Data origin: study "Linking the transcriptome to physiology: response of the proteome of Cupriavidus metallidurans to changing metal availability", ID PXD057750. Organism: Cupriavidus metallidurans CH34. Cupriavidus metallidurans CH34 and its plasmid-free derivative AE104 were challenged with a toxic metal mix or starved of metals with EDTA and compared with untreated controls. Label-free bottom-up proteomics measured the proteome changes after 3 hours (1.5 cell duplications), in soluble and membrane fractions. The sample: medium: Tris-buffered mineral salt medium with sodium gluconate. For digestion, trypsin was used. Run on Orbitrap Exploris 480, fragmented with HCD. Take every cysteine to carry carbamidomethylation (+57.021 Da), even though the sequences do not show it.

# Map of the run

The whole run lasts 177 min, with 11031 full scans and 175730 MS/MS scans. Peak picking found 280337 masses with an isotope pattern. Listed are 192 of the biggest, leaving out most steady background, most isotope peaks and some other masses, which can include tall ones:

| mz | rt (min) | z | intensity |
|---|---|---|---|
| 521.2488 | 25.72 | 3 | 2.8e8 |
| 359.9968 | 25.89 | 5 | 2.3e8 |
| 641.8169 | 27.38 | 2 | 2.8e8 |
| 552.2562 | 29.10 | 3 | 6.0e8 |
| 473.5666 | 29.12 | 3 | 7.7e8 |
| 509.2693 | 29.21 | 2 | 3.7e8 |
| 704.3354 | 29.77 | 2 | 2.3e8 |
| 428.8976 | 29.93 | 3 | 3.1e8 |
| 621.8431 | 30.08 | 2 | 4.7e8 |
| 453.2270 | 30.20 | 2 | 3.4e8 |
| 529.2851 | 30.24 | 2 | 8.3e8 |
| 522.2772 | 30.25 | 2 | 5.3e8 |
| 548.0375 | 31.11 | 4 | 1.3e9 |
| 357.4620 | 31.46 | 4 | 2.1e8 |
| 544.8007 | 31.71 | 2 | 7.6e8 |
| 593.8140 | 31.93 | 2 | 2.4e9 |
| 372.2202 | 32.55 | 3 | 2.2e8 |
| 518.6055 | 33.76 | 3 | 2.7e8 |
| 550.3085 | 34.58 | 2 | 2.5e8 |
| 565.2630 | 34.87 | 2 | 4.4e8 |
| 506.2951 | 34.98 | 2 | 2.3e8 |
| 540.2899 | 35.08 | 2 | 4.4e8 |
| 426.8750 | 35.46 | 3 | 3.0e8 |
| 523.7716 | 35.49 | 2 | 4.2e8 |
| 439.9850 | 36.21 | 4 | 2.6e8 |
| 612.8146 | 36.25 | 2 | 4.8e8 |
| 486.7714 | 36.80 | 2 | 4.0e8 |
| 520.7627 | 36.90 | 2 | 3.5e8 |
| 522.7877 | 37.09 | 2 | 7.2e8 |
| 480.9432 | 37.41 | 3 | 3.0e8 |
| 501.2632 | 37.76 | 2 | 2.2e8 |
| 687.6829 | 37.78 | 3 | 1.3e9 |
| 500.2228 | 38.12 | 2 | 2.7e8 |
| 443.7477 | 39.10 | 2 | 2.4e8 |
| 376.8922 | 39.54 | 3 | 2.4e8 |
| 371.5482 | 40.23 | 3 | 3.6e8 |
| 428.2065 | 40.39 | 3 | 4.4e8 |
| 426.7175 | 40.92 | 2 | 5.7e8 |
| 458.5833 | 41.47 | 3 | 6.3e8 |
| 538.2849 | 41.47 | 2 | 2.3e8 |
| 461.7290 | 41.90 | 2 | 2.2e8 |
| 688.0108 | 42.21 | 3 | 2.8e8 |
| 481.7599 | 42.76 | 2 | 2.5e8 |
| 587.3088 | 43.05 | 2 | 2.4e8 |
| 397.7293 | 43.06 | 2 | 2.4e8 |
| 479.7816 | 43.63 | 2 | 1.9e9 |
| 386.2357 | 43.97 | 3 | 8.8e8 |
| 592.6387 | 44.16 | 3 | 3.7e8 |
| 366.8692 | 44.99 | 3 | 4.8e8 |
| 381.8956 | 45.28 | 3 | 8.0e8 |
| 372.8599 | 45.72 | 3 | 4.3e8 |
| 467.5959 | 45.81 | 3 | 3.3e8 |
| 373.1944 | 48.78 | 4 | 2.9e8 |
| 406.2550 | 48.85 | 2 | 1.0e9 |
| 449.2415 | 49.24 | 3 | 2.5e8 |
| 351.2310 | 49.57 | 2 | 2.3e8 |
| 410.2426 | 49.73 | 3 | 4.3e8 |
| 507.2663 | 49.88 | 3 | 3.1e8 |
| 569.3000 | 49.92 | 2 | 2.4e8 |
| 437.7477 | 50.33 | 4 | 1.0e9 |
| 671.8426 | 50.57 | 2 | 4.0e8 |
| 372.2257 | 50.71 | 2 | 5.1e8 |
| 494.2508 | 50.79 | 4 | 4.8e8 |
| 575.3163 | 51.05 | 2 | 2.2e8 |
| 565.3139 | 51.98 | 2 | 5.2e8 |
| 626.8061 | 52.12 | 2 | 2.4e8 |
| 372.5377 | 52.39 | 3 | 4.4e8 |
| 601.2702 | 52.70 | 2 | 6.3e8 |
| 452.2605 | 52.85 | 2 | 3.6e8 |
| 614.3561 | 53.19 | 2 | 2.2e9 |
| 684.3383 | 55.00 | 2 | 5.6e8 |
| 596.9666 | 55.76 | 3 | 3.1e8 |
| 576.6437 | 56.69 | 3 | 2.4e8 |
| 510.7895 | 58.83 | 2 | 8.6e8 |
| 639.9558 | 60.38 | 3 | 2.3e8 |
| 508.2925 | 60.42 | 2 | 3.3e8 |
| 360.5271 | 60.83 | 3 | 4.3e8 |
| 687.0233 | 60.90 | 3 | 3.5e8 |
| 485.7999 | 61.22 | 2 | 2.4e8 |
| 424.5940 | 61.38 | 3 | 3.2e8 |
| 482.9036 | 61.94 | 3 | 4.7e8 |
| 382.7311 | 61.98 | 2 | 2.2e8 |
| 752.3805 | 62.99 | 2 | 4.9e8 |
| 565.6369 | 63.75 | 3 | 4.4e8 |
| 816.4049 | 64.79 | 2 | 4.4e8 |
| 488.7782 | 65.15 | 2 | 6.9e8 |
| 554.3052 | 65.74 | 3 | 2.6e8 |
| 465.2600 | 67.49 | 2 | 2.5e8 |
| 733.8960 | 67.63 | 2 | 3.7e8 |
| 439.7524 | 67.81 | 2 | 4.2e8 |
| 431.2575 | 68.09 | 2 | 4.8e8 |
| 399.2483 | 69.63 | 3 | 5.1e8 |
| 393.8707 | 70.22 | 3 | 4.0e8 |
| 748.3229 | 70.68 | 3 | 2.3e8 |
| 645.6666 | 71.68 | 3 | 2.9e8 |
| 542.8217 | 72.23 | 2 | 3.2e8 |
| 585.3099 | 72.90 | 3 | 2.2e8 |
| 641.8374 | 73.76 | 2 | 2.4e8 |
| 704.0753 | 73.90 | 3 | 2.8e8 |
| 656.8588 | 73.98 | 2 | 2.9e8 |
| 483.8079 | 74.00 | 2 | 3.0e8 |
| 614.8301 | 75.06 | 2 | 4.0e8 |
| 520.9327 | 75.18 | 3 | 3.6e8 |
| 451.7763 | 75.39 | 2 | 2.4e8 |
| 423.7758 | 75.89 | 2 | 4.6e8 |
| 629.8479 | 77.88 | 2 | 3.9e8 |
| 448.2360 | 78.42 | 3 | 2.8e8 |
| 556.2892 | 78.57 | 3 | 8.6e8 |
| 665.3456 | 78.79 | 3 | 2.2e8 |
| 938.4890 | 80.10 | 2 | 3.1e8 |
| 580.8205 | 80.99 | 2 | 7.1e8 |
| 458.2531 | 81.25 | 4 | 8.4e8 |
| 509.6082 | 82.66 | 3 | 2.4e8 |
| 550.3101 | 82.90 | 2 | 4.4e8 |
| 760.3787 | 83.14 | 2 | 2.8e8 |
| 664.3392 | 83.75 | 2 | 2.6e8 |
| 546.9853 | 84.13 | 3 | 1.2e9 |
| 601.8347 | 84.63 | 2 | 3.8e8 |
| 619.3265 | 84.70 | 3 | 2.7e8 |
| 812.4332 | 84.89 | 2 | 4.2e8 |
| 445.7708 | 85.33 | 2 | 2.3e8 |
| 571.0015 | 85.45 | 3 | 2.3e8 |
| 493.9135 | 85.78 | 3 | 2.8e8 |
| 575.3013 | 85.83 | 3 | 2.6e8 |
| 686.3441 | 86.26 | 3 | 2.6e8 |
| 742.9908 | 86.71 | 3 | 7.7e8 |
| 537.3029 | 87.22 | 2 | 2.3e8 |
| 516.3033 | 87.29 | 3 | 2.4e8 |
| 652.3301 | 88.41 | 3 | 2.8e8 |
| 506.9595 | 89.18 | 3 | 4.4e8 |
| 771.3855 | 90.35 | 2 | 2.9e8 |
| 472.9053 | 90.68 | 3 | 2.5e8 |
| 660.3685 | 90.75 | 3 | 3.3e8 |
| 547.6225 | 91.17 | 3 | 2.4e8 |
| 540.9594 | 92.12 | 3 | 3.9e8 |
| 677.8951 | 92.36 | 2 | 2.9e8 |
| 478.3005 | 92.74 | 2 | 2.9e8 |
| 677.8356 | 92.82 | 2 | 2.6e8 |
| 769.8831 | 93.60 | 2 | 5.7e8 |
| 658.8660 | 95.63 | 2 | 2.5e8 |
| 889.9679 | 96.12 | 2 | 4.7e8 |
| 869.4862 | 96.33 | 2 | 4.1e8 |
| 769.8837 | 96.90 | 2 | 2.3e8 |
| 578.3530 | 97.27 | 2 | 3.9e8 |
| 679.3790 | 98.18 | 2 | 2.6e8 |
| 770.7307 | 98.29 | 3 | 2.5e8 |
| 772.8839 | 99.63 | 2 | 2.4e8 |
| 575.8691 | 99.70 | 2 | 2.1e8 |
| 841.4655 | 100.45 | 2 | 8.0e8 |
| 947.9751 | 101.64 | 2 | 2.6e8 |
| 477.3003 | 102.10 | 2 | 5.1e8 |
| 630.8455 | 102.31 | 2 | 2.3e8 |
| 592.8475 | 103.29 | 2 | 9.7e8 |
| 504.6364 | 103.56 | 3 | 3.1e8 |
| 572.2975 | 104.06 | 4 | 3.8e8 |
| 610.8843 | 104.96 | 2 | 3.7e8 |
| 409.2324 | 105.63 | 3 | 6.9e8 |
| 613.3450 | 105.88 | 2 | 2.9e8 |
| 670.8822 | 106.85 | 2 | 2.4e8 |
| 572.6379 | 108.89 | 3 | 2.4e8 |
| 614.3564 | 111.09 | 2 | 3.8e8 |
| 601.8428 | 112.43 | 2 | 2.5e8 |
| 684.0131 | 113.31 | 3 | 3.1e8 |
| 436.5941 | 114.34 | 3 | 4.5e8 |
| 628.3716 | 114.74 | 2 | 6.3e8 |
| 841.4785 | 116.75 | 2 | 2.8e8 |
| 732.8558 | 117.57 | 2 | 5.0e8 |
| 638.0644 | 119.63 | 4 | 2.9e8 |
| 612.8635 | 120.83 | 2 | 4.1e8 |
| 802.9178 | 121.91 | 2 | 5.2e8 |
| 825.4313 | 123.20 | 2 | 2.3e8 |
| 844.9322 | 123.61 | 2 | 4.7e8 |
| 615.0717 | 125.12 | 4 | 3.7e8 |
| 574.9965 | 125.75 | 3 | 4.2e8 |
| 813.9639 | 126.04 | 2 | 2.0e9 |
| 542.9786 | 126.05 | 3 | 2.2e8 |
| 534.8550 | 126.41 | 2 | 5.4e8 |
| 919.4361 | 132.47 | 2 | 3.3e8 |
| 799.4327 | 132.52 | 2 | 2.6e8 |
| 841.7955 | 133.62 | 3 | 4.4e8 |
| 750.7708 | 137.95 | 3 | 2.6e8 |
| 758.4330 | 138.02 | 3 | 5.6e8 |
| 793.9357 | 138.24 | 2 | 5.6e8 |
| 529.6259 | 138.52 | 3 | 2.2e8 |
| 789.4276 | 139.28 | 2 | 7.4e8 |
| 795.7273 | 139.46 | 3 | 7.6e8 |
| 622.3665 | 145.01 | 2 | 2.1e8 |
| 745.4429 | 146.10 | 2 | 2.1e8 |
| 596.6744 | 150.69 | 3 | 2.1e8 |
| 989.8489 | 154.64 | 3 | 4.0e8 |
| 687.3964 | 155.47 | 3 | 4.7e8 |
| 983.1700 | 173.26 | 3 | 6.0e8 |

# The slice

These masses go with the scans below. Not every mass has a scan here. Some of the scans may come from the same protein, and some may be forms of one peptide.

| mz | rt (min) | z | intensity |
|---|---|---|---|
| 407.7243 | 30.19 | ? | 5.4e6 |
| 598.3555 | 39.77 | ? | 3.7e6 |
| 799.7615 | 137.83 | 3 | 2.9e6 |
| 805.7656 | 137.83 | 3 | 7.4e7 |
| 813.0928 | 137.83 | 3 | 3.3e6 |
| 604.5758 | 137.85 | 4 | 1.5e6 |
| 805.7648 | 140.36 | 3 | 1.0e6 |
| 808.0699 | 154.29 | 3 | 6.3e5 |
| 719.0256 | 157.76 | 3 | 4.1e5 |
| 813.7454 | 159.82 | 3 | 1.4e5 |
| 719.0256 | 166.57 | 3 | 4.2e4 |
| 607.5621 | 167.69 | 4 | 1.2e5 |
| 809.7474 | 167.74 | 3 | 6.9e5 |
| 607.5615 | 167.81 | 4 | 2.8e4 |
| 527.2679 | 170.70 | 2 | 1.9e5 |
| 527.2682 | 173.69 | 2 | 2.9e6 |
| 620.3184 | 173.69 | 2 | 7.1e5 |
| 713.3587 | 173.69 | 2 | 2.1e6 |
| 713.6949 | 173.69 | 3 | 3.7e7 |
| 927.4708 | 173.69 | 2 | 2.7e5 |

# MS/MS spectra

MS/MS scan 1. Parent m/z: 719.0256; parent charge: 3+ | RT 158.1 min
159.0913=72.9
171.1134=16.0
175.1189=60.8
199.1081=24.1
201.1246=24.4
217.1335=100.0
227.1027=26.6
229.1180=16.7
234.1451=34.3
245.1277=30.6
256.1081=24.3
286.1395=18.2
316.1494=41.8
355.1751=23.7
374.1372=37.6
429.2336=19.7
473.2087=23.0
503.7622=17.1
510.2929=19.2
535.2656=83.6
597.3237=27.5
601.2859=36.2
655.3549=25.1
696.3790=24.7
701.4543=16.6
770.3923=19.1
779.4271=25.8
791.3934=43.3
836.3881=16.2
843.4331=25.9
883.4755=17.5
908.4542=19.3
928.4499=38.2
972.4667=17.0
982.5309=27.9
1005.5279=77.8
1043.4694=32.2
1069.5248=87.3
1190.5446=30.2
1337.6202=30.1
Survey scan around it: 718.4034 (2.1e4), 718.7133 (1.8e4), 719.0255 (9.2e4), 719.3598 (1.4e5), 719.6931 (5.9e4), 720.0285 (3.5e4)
Fragment matches:
mz,ion
234.15,y2
510.29,y4
597.32,y5
843.43,y7
972.47,y8
1069.52,y9
535.27,y9^2+
286.14,b3
601.29,b6
779.43,y7-CH4SO
1005.53,y9-CH4SO
316.15,internal DLS
374.14,internal PEM[Oxidation]
429.23,internal LSDL
473.21,internal VPEM[Oxidation]
159.09,Imm-W
ID: GDLSDLIWSVPEM[Oxidation]VSYLSK
Confidence: very strong
Source protein: Probable 2-keto-4-pentenoate hydratase / 2-oxohepta-3-ene-1,7-dioic acid hydratase (Catechol pathway) oxidoreductase protein (Rmet_0279, Q1LRR1)

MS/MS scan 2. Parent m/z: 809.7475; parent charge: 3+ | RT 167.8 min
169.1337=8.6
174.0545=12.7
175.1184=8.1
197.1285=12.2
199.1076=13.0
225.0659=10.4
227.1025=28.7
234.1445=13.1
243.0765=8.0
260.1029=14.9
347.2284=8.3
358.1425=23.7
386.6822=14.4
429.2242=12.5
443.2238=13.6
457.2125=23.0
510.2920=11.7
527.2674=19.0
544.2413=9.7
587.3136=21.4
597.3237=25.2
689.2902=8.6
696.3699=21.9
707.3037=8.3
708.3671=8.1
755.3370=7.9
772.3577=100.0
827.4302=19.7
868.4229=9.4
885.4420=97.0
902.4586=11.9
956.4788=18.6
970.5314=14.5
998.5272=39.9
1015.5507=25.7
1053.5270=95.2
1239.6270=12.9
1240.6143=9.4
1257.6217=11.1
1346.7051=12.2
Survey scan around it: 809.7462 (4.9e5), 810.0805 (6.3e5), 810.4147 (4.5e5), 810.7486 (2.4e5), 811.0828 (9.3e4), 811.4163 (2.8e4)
Compared with scan 1, this peptide measures about 272.17 Da heavier. Recurring here: scan 1's y2, y4 and y5.
Fragment matches:
mz,ion
234.14,y2
347.23,y3
510.29,y4
597.32,y5
827.43,y7
956.48,y8
1053.53,y9
527.27,y9^2+
1239.63,y11
457.21,b4
772.36,b7
386.68,b7^2+
885.44,b8
443.22,b8^2+
998.53,b9
755.34,b7-NH3
868.42,b8-NH3
1257.62,b11-H2O
970.53,a9
169.13,internal VP-CO
197.13,internal VP
199.11,internal PE-CO
227.10,internal PE
358.14,internal PEM
544.24,internal PEMVS
707.30,internal PEMVSY
ID: QRGDLSDLIW[Trp->Kynurenin]SVPEMVSYLSK
Confidence: strong
Source protein: Probable 2-keto-4-pentenoate hydratase / 2-oxohepta-3-ene-1,7-dioic acid hydratase (Catechol pathway) oxidoreductase protein (Rmet_0279, Q1LRR1)

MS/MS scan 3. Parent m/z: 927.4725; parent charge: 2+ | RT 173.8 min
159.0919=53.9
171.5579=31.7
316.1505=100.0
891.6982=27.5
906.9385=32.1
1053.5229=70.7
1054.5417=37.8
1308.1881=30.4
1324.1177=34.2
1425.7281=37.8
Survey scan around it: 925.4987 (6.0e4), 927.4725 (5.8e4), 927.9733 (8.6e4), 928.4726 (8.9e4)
Fragment matches:
mz,ion
1053.52,y9
1425.73,y12
316.15,b3
159.09,Imm-W
ID: SDLIWSVPEMVSYLSK
Confidence: weak
Source protein: Probable 2-keto-4-pentenoate hydratase / 2-oxohepta-3-ene-1,7-dioic acid hydratase (Catechol pathway) oxidoreductase protein (Rmet_0279, Q1LRR1), if the peptide is right

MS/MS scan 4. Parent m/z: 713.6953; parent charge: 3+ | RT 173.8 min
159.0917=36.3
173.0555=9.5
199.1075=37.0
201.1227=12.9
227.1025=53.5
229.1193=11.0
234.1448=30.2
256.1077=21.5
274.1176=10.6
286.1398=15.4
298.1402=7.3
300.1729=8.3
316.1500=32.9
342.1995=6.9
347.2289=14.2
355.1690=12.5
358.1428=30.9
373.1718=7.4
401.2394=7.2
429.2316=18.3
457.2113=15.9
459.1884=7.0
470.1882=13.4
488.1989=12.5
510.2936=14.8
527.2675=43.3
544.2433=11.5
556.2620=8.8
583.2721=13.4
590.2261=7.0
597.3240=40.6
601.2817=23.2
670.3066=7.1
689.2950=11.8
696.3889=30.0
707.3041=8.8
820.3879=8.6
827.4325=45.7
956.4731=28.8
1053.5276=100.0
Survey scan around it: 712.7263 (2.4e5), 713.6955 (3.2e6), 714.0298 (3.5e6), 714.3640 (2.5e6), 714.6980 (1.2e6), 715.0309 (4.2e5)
Relative to scan 1, the neutral mass is about 15.99 Da lighter. Shared peaks include scan 1's b3, b6, y2, y4 and y5. Shifted by that mass, divided by the ion's charge: scan 1's y7 to 827.43, y8 to 956.47, y9 to 1053.53, y9^2+ to 527.27.
Fragment matches:
mz,ion
234.14,y2
347.23,y3
510.29,y4
597.32,y5
696.39,y6
827.43,y7
956.47,y8
1053.53,y9
527.27,y9^2+
173.06,b2
286.14,b3
373.17,b4
488.20,b5
601.28,b6
470.19,b5-H2O
583.27,b6-H2O
199.11,internal PE-CO
201.12,internal LS
227.10,internal PE
229.12,internal DL
256.11,internal WS-H2O
274.12,internal WS
298.14,internal DLS-H2O
300.17,internal IW
316.15,internal DLS
342.20,internal DLI
358.14,internal PEM
429.23,internal LSDL
457.21,internal VPEM
544.24,internal PEMVS
707.30,internal PEMVSY
159.09,Imm-W
ID: GDLSDLIWSVPEMVSYLSK
Confidence: very strong
Source protein: Probable 2-keto-4-pentenoate hydratase / 2-oxohepta-3-ene-1,7-dioic acid hydratase (Catechol pathway) oxidoreductase protein (Rmet_0279, Q1LRR1)

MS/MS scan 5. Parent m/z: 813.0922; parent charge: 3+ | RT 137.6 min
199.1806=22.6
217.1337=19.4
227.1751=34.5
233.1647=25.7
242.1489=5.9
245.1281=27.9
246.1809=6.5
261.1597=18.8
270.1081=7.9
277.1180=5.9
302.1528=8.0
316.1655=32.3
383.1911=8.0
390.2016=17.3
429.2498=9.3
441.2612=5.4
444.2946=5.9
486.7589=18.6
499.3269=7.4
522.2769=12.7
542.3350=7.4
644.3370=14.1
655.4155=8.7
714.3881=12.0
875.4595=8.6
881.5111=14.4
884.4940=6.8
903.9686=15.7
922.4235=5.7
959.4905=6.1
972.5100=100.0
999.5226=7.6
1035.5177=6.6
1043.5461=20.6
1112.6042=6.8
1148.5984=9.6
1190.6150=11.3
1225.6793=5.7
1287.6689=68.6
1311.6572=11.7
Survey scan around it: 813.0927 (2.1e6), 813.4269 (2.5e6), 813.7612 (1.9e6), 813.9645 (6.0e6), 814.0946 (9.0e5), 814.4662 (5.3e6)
Fragment matches:
mz,ion
246.18,y2
499.33,y5
655.42,y7
881.51,y9
441.26,y9^2+
903.97,y18^2+
261.16,b2
390.20,b3
922.42,b8
1035.52,b9
1148.60,b10
1311.66,b11
959.49,y19-NH3^2+
233.16,a2
383.19,internal PEGV
ID: LFELQPGDLIYSGTPEGVGPVVK + a sodium ion in place of a proton (+21.982 Da) (site open)
Confidence: strong
Source protein: Probable 2-keto-4-pentenoate hydratase / 2-oxohepta-3-ene-1,7-dioic acid hydratase (Catechol pathway) oxidoreductase protein (Rmet_0279, Q1LRR1)

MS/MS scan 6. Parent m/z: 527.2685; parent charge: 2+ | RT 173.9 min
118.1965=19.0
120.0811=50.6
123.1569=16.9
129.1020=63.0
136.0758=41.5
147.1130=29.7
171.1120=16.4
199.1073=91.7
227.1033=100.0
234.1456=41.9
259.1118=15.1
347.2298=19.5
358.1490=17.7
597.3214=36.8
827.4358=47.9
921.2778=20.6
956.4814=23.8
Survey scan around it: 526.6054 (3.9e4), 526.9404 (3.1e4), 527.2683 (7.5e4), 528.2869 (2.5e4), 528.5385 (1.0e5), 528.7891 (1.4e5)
Against scan 4, the neutral mass is about 1085.54 Da lighter. The two peak together, so the shorter may have broken off the longer in the ion source. Shared peaks include scan 4's y2, y3, y5, y7 and y8.
Fragment matches:
mz,ion
147.11,y1
234.15,y2
347.23,y3
597.32,y5
827.44,y7
956.48,y8
227.10,b2
129.10,y1-H2O
199.11,a2
136.08,Imm-Y
ID: PEMVSYLSK
Confidence: very strong
Source protein: Probable 2-keto-4-pentenoate hydratase / 2-oxohepta-3-ene-1,7-dioic acid hydratase (Catechol pathway) oxidoreductase protein (Rmet_0279, Q1LRR1)

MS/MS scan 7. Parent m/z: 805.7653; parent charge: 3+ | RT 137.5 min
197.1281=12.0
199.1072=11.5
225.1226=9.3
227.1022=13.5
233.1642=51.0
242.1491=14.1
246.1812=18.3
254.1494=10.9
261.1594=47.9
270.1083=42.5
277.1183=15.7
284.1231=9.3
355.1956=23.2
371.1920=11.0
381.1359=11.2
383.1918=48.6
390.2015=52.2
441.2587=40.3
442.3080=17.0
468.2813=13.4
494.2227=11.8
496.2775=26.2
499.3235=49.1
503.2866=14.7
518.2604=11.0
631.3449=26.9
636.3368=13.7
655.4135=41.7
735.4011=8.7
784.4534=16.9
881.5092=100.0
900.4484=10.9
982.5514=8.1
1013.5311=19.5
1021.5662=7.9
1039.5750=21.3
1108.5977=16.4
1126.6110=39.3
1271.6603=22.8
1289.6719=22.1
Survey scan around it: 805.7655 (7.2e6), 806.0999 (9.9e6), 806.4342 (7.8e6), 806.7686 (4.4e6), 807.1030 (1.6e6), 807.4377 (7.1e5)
Relative to scan 5, this peptide measures about 21.98 Da lighter. Recurring here: scan 5's b2, b3, y2, y5, y7, y9 and y9^2+. Shifted by that mass: that scan's b8 to 900.45, b9 to 1013.53, b10 to 1126.61, b11 to 1289.67.
Fragment matches:
mz,ion
246.18,y2
499.32,y5
655.41,y7
784.45,y8
881.51,y9
441.26,y9^2+
982.55,y10
1039.58,y11
261.16,b2
390.20,b3
503.29,b4
631.34,b5
900.45,b8
1013.53,b9
1126.61,b10
1289.67,b11
1021.57,y11-H2O
636.34,y13-H2O^2+
1108.60,b10-H2O
1271.66,b11-H2O
233.16,a2
197.13,internal PV
199.11,internal TP
227.10,internal PE
242.15,internal LQ
254.15,internal VGP
270.11,internal PGD
277.12,internal FE
284.12,internal PEG
371.19,internal ELQ
383.19,internal PGDL
496.28,internal PGDLI
518.26,internal FELQ
ID: LFELQPGDLIYSGTPEGVGPVVK
Confidence: very strong
Source protein: Probable 2-keto-4-pentenoate hydratase / 2-oxohepta-3-ene-1,7-dioic acid hydratase (Catechol pathway) oxidoreductase protein (Rmet_0279, Q1LRR1)

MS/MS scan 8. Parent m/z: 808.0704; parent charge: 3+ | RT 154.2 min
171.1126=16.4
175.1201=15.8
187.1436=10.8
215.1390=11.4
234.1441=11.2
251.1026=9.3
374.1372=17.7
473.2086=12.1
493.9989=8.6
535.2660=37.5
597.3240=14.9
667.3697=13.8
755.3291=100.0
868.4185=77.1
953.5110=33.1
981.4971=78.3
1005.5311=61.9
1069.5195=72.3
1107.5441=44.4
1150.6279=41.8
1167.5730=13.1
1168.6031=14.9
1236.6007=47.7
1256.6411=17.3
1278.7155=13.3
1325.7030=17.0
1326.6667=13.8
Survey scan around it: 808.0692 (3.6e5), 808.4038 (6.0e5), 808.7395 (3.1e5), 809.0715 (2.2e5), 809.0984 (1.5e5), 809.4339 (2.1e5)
Relative to scan 1, this peptide measures about 267.13 Da heavier. Shared peaks include scan 1's y2, y5, y9 and y9^2+. Moved by the same mass: scan 1's b6 to 868.42 (b8 here).
Fragment matches:
mz,ion
234.14,y2
597.32,y5
1069.52,y9
535.27,y9^2+
1168.60,y10
755.33,b7
868.42,b8
981.50,b9
1167.57,b10
1236.60,b11-H2O
251.10,internal SY
374.14,internal PEM[Oxidation]
473.21,internal VPEM[Oxidation]
ID: [Gln->pyro-Glu]-QRGDLSDLIWSVPEM[Oxidation]VSYLSK
Confidence: strong
Source protein: Probable 2-keto-4-pentenoate hydratase / 2-oxohepta-3-ene-1,7-dioic acid hydratase (Catechol pathway) oxidoreductase protein (Rmet_0279, Q1LRR1)

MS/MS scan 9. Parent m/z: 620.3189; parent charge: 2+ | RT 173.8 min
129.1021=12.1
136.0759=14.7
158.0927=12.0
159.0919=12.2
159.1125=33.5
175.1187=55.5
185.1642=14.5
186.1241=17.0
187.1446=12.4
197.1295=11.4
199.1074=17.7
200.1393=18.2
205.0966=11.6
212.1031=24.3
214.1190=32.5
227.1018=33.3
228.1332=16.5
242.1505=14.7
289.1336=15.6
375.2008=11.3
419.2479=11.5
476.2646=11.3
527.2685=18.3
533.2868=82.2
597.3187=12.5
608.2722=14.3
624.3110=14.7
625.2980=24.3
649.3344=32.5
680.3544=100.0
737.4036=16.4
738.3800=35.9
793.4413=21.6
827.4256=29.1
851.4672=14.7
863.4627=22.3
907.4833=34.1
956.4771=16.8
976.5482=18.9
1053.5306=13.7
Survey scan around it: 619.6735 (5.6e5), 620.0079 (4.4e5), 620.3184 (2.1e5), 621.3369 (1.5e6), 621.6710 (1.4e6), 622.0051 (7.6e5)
Compared with scan 4, this peptide measures about 899.44 Da lighter. Shared peaks include that scan's y5, y8, y9 and y9^2+.
Fragment matches:
mz,ion
597.32,y5
956.48,y8
1053.53,y9
527.27,y9^2+
129.10,y1-H2O
625.30,b6-H2O
159.11,a2
136.08,Imm-Y
ID: SVPEMVSYLSK
Confidence: strong
Source protein: Probable 2-keto-4-pentenoate hydratase / 2-oxohepta-3-ene-1,7-dioic acid hydratase (Catechol pathway) oxidoreductase protein (Rmet_0279, Q1LRR1)

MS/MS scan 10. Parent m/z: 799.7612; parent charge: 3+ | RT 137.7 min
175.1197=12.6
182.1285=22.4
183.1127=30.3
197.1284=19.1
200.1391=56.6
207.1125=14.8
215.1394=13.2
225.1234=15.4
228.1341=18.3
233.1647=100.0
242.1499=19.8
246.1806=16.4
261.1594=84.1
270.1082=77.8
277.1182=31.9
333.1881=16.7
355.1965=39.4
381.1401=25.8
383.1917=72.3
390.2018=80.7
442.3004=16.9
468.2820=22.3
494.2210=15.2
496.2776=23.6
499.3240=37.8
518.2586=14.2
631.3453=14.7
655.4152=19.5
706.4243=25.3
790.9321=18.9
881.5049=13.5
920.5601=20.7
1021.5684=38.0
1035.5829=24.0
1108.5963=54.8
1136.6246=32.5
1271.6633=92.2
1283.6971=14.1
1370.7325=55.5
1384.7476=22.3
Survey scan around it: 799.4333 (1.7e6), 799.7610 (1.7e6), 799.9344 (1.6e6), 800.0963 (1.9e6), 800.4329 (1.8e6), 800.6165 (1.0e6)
Against scan 7, this peptide measures about 18.01 Da lighter. Shared peaks include scan 7's b2, b3, b5, y2, y5, y7 and y9. Moved by the same mass: scan 7's y11 to 1021.57.
Fragment matches:
mz,ion
246.18,y2
442.30,y4
499.32,y5
655.42,y7
881.50,y9
1021.57,y11
1108.60,y12
1271.66,y13
1384.75,y14
261.16,b2
390.20,b3
631.35,b5
233.16,a2
197.13,internal PV
242.15,internal LQ
270.11,internal PGD
277.12,internal FE
383.19,internal PGDL
496.28,internal PGDLI
518.26,internal FELQ
ID: LFELQPGDLIYSGT[Dehydrated]PEGVGPVVK
Confidence: strong
Source protein: Probable 2-keto-4-pentenoate hydratase / 2-oxohepta-3-ene-1,7-dioic acid hydratase (Catechol pathway) oxidoreductase protein (Rmet_0279, Q1LRR1)

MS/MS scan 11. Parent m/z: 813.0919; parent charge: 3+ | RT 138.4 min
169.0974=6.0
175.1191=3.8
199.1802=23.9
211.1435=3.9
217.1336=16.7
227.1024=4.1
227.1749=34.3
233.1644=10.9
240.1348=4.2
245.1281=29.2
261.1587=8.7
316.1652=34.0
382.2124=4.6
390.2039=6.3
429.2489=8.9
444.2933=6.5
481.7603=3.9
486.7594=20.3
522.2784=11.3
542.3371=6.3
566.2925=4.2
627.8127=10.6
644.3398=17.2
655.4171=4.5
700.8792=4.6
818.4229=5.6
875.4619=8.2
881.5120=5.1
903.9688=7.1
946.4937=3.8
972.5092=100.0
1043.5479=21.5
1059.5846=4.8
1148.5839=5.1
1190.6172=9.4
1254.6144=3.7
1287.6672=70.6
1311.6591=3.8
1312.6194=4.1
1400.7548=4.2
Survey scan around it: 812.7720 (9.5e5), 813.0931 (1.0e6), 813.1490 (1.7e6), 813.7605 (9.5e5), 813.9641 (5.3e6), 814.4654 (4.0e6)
Fragment matches:
mz,ion
655.42,y7
881.51,y9
903.97,y18^2+
261.16,b2
390.20,b3
1148.58,b10
1311.66,b11
818.42,y16-NH3^2+
233.16,a2
ID: LFELQPGDLIYSGTPEGVGPVVK, carrying a sodium ion in place of a proton (+21.982 Da) at an undetermined site
Confidence: weak
Source protein: Probable 2-keto-4-pentenoate hydratase / 2-oxohepta-3-ene-1,7-dioic acid hydratase (Catechol pathway) oxidoreductase protein (Rmet_0279, Q1LRR1), if the peptide is right

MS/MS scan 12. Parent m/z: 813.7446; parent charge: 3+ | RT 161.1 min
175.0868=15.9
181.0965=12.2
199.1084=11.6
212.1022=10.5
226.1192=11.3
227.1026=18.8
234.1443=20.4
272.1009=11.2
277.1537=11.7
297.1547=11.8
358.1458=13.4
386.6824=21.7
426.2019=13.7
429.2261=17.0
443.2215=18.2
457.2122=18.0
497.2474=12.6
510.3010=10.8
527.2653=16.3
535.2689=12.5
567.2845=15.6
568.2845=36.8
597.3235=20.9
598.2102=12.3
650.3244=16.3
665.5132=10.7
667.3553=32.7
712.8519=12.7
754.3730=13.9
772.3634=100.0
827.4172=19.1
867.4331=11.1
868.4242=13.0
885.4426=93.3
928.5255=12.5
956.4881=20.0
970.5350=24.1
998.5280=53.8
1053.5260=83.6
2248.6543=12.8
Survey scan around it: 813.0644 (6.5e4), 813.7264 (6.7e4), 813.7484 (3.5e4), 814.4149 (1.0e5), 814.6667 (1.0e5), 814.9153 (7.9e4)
Compared with scan 8, the neutral mass is about 17.02 Da heavier. Recurring here: scan 8's y2 and y5. Moved by the same mass: scan 8's b7 to 772.36, b8 to 885.44, b9 to 998.53.
Fragment matches:
mz,ion
234.14,y2
510.30,y4
597.32,y5
827.42,y7
956.49,y8
1053.53,y9
527.27,y9^2+
457.21,b4
772.36,b7
386.68,b7^2+
885.44,b8
443.22,b8^2+
998.53,b9
568.28,y10-NH3^2+
712.85,y12-NH3^2+
867.43,b8-H2O
868.42,b8-NH3
970.54,a9
199.11,internal PE-CO
227.10,internal PE
277.15,internal YL
358.15,internal PEM
ID: QRGDLSDLIW[Oxidation]SVPEMVSYLSK
Confidence: weak
Not ruled out: QRGDLSDLIWSVPEM[Oxidation]VSYLSK (weak)
Source protein: Probable 2-keto-4-pentenoate hydratase / 2-oxohepta-3-ene-1,7-dioic acid hydratase (Catechol pathway) oxidoreductase protein (Rmet_0279, Q1LRR1)

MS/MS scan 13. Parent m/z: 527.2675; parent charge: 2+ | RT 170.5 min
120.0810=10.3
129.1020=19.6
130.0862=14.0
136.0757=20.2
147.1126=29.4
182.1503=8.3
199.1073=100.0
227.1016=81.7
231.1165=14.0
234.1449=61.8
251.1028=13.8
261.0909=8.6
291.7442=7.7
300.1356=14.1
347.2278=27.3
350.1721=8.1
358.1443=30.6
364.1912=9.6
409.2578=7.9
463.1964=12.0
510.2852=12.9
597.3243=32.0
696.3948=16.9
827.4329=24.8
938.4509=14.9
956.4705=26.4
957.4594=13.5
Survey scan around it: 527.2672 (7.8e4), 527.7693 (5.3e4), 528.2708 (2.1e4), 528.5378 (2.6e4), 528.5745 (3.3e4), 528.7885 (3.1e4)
Same precursor as scan 6, but 3 min earlier. Recurring here: that scan's b2, y1, y2, y3, y5, y7 and y8.
Fragment matches:
mz,ion
147.11,y1
234.14,y2
347.23,y3
510.29,y4
597.32,y5
696.39,y6
827.43,y7
956.47,y8
227.10,b2
358.14,b3
129.10,y1-H2O
130.09,y1-NH3
938.45,y8-H2O
199.11,a2
231.12,internal MV
251.10,internal SY
261.09,internal EM
350.17,internal VSY
136.08,Imm-Y
ID: PEMVSYLSK
Confidence: very strong
Source protein: Probable 2-keto-4-pentenoate hydratase / 2-oxohepta-3-ene-1,7-dioic acid hydratase (Catechol pathway) oxidoreductase protein (Rmet_0279, Q1LRR1)

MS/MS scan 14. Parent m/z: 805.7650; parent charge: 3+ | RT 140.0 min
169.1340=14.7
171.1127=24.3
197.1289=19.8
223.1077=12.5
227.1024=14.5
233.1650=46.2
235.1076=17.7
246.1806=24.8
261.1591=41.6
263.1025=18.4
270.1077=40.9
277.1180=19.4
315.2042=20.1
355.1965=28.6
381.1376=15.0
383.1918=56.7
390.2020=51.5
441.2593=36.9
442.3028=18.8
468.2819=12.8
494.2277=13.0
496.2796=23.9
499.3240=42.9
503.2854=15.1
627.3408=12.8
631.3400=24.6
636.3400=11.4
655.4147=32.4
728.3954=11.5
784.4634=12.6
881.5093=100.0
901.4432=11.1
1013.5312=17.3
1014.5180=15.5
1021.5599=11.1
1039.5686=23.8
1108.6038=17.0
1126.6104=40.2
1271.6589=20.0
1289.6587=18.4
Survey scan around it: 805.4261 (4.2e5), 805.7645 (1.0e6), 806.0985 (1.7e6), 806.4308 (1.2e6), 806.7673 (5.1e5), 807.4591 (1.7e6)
The same precursor as scan 7, but 2 min later. Recurring here: scan 7's b11, y2, y5, y7, y8, y9, y9^2+ and y11.
Fragment matches:
mz,ion
246.18,y2
442.30,y4
499.32,y5
655.41,y7
784.46,y8
881.51,y9
441.26,y9^2+
1039.57,y11
261.16,b2
390.20,b3
503.29,b4
631.34,b5
728.40,b6
1013.53,b9
1126.61,b10
1289.66,b11
1021.56,y11-H2O
636.34,y13-H2O^2+
1108.60,b10-H2O
1271.66,b11-H2O
233.17,a2
169.13,internal PV-CO
197.13,internal PV
227.10,internal PE
270.11,internal PGD
277.12,internal FE
383.19,internal PGDL
496.28,internal PGDLI
ID: LFELQPGDLIYSGTPEGVGPVVK
Confidence: very strong
Source protein: Probable 2-keto-4-pentenoate hydratase / 2-oxohepta-3-ene-1,7-dioic acid hydratase (Catechol pathway) oxidoreductase protein (Rmet_0279, Q1LRR1)

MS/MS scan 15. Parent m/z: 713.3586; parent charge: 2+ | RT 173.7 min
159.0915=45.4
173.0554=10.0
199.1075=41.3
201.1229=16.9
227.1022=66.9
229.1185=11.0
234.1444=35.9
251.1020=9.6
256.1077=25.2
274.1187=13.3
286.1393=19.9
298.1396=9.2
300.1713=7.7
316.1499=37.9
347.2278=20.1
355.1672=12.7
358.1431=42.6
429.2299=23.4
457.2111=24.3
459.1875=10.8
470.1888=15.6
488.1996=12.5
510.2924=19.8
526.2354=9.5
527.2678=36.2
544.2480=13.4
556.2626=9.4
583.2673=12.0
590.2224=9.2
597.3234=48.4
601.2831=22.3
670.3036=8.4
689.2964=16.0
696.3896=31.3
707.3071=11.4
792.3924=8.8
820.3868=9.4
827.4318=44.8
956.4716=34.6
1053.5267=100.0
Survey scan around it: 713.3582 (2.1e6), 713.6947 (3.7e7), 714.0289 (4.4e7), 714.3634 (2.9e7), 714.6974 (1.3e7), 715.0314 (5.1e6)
Relative to scan 9, this peptide measures about 186.08 Da heavier. The peaks in common include that scan's y5, y8, y9 and y9^2+.
Fragment matches:
mz,ion
234.14,y2
347.23,y3
510.29,y4
597.32,y5
696.39,y6
827.43,y7
956.47,y8
1053.53,y9
527.27,y9^2+
274.12,b2
256.11,b2-H2O
199.11,internal PE-CO
201.12,internal LS
227.10,internal PE
251.10,internal SY
358.14,internal PEM
457.21,internal VPEM
707.31,internal PEMVSY
159.09,Imm-W
ID: WSVPEMVSYLSK
Confidence: very strong
Source protein: Probable 2-keto-4-pentenoate hydratase / 2-oxohepta-3-ene-1,7-dioic acid hydratase (Catechol pathway) oxidoreductase protein (Rmet_0279, Q1LRR1)

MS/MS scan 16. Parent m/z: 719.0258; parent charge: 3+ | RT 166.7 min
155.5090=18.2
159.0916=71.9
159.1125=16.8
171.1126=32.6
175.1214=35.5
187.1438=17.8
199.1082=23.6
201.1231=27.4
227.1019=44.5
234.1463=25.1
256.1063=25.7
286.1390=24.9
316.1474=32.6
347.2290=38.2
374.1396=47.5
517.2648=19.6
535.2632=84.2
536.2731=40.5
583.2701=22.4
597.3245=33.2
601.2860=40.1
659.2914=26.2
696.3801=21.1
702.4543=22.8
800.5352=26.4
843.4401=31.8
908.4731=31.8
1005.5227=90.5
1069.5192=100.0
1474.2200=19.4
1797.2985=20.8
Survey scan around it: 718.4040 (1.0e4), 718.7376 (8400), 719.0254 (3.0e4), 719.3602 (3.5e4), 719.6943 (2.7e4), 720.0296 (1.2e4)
The same precursor as scan 1, but 9 min later. The peaks in common include that scan's b3, b6, y2, y5, y7, y9 and y9^2+.
Fragment matches:
mz,ion
234.15,y2
347.23,y3
597.32,y5
696.38,y6
843.44,y7
1069.52,y9
535.26,y9^2+
286.14,b3
601.29,b6
908.47,y8-CH4SO
1005.52,y9-CH4SO
583.27,b6-H2O
199.11,internal PE-CO
201.12,internal LS
227.10,internal PE
374.14,internal PEM[Oxidation]
159.09,Imm-W
ID: GDLSDLIWSVPEM[Oxidation]VSYLSK
Confidence: strong
Source protein: Probable 2-keto-4-pentenoate hydratase / 2-oxohepta-3-ene-1,7-dioic acid hydratase (Catechol pathway) oxidoreductase protein (Rmet_0279, Q1LRR1)

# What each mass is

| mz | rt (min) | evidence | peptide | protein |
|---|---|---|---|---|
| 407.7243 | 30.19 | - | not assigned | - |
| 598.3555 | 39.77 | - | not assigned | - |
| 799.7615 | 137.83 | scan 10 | LFELQPGDLIYSGT[Dehydrated]PEGVGPVVK | Probable 2-keto-4-pentenoate hydratase / 2-oxohepta-3-ene-1,7-dioic acid hydratase (Catechol pathway) oxidoreductase protein (Q1LRR1) |
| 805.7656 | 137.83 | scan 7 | LFELQPGDLIYSGTPEGVGPVVK | Probable 2-keto-4-pentenoate hydratase / 2-oxohepta-3-ene-1,7-dioic acid hydratase (Catechol pathway) oxidoreductase protein (Q1LRR1) |
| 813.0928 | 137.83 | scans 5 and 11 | LFELQPGDLIYSGTPEGVGPVVK plus a sodium ion in place of a proton (+21.982 Da), site not determined | Probable 2-keto-4-pentenoate hydratase / 2-oxohepta-3-ene-1,7-dioic acid hydratase (Catechol pathway) oxidoreductase protein (Q1LRR1) |
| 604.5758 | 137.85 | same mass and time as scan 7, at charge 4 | LFELQPGDLIYSGTPEGVGPVVK | Probable 2-keto-4-pentenoate hydratase / 2-oxohepta-3-ene-1,7-dioic acid hydratase (Catechol pathway) oxidoreductase protein (Q1LRR1) |
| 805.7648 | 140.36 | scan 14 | LFELQPGDLIYSGTPEGVGPVVK | Probable 2-keto-4-pentenoate hydratase / 2-oxohepta-3-ene-1,7-dioic acid hydratase (Catechol pathway) oxidoreductase protein (Q1LRR1) |
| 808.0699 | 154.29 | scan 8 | [Gln->pyro-Glu]-QRGDLSDLIWSVPEM[Oxidation]VSYLSK | Probable 2-keto-4-pentenoate hydratase / 2-oxohepta-3-ene-1,7-dioic acid hydratase (Catechol pathway) oxidoreductase protein (Q1LRR1) |
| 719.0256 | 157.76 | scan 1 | GDLSDLIWSVPEM[Oxidation]VSYLSK | Probable 2-keto-4-pentenoate hydratase / 2-oxohepta-3-ene-1,7-dioic acid hydratase (Catechol pathway) oxidoreductase protein (Q1LRR1) |
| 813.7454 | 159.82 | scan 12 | QRGDLSDLIW[Oxidation]SVPEMVSYLSK (site uncertain) | Probable 2-keto-4-pentenoate hydratase / 2-oxohepta-3-ene-1,7-dioic acid hydratase (Catechol pathway) oxidoreductase protein (Q1LRR1) |
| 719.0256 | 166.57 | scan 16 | GDLSDLIWSVPEM[Oxidation]VSYLSK | Probable 2-keto-4-pentenoate hydratase / 2-oxohepta-3-ene-1,7-dioic acid hydratase (Catechol pathway) oxidoreductase protein (Q1LRR1) |
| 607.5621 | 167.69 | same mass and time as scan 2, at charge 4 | QRGDLSDLIW[Trp->Kynurenin]SVPEMVSYLSK | Probable 2-keto-4-pentenoate hydratase / 2-oxohepta-3-ene-1,7-dioic acid hydratase (Catechol pathway) oxidoreductase protein (Q1LRR1) |
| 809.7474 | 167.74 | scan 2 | QRGDLSDLIW[Trp->Kynurenin]SVPEMVSYLSK | Probable 2-keto-4-pentenoate hydratase / 2-oxohepta-3-ene-1,7-dioic acid hydratase (Catechol pathway) oxidoreductase protein (Q1LRR1) |
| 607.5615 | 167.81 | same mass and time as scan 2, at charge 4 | QRGDLSDLIW[Trp->Kynurenin]SVPEMVSYLSK | Probable 2-keto-4-pentenoate hydratase / 2-oxohepta-3-ene-1,7-dioic acid hydratase (Catechol pathway) oxidoreductase protein (Q1LRR1) |
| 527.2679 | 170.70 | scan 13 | PEMVSYLSK | Probable 2-keto-4-pentenoate hydratase / 2-oxohepta-3-ene-1,7-dioic acid hydratase (Catechol pathway) oxidoreductase protein (Q1LRR1) |
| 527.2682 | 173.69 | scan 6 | PEMVSYLSK | Probable 2-keto-4-pentenoate hydratase / 2-oxohepta-3-ene-1,7-dioic acid hydratase (Catechol pathway) oxidoreductase protein (Q1LRR1) |
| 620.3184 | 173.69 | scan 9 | SVPEMVSYLSK | Probable 2-keto-4-pentenoate hydratase / 2-oxohepta-3-ene-1,7-dioic acid hydratase (Catechol pathway) oxidoreductase protein (Q1LRR1) |
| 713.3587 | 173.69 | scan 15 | WSVPEMVSYLSK | Probable 2-keto-4-pentenoate hydratase / 2-oxohepta-3-ene-1,7-dioic acid hydratase (Catechol pathway) oxidoreductase protein (Q1LRR1) |
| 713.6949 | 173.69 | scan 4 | GDLSDLIWSVPEMVSYLSK | Probable 2-keto-4-pentenoate hydratase / 2-oxohepta-3-ene-1,7-dioic acid hydratase (Catechol pathway) oxidoreductase protein (Q1LRR1) |
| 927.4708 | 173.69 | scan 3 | SDLIWSVPEMVSYLSK (uncertain) | Probable 2-keto-4-pentenoate hydratase / 2-oxohepta-3-ene-1,7-dioic acid hydratase (Catechol pathway) oxidoreductase protein (Q1LRR1), if the peptide is right |

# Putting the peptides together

- Scans 1, 2, 4, 5, 6, 7, 8, 9, 10, 12, 13, 14, 15 and 16: 6 peptides of Probable 2-keto-4-pentenoate hydratase / 2-oxohepta-3-ene-1,7-dioic acid hydratase (Catechol pathway) oxidoreductase protein (Rmet_0279, Q1LRR1). These scans cover residues 204-247 of its 266 residues. Scans 3 and 11 may belong here too.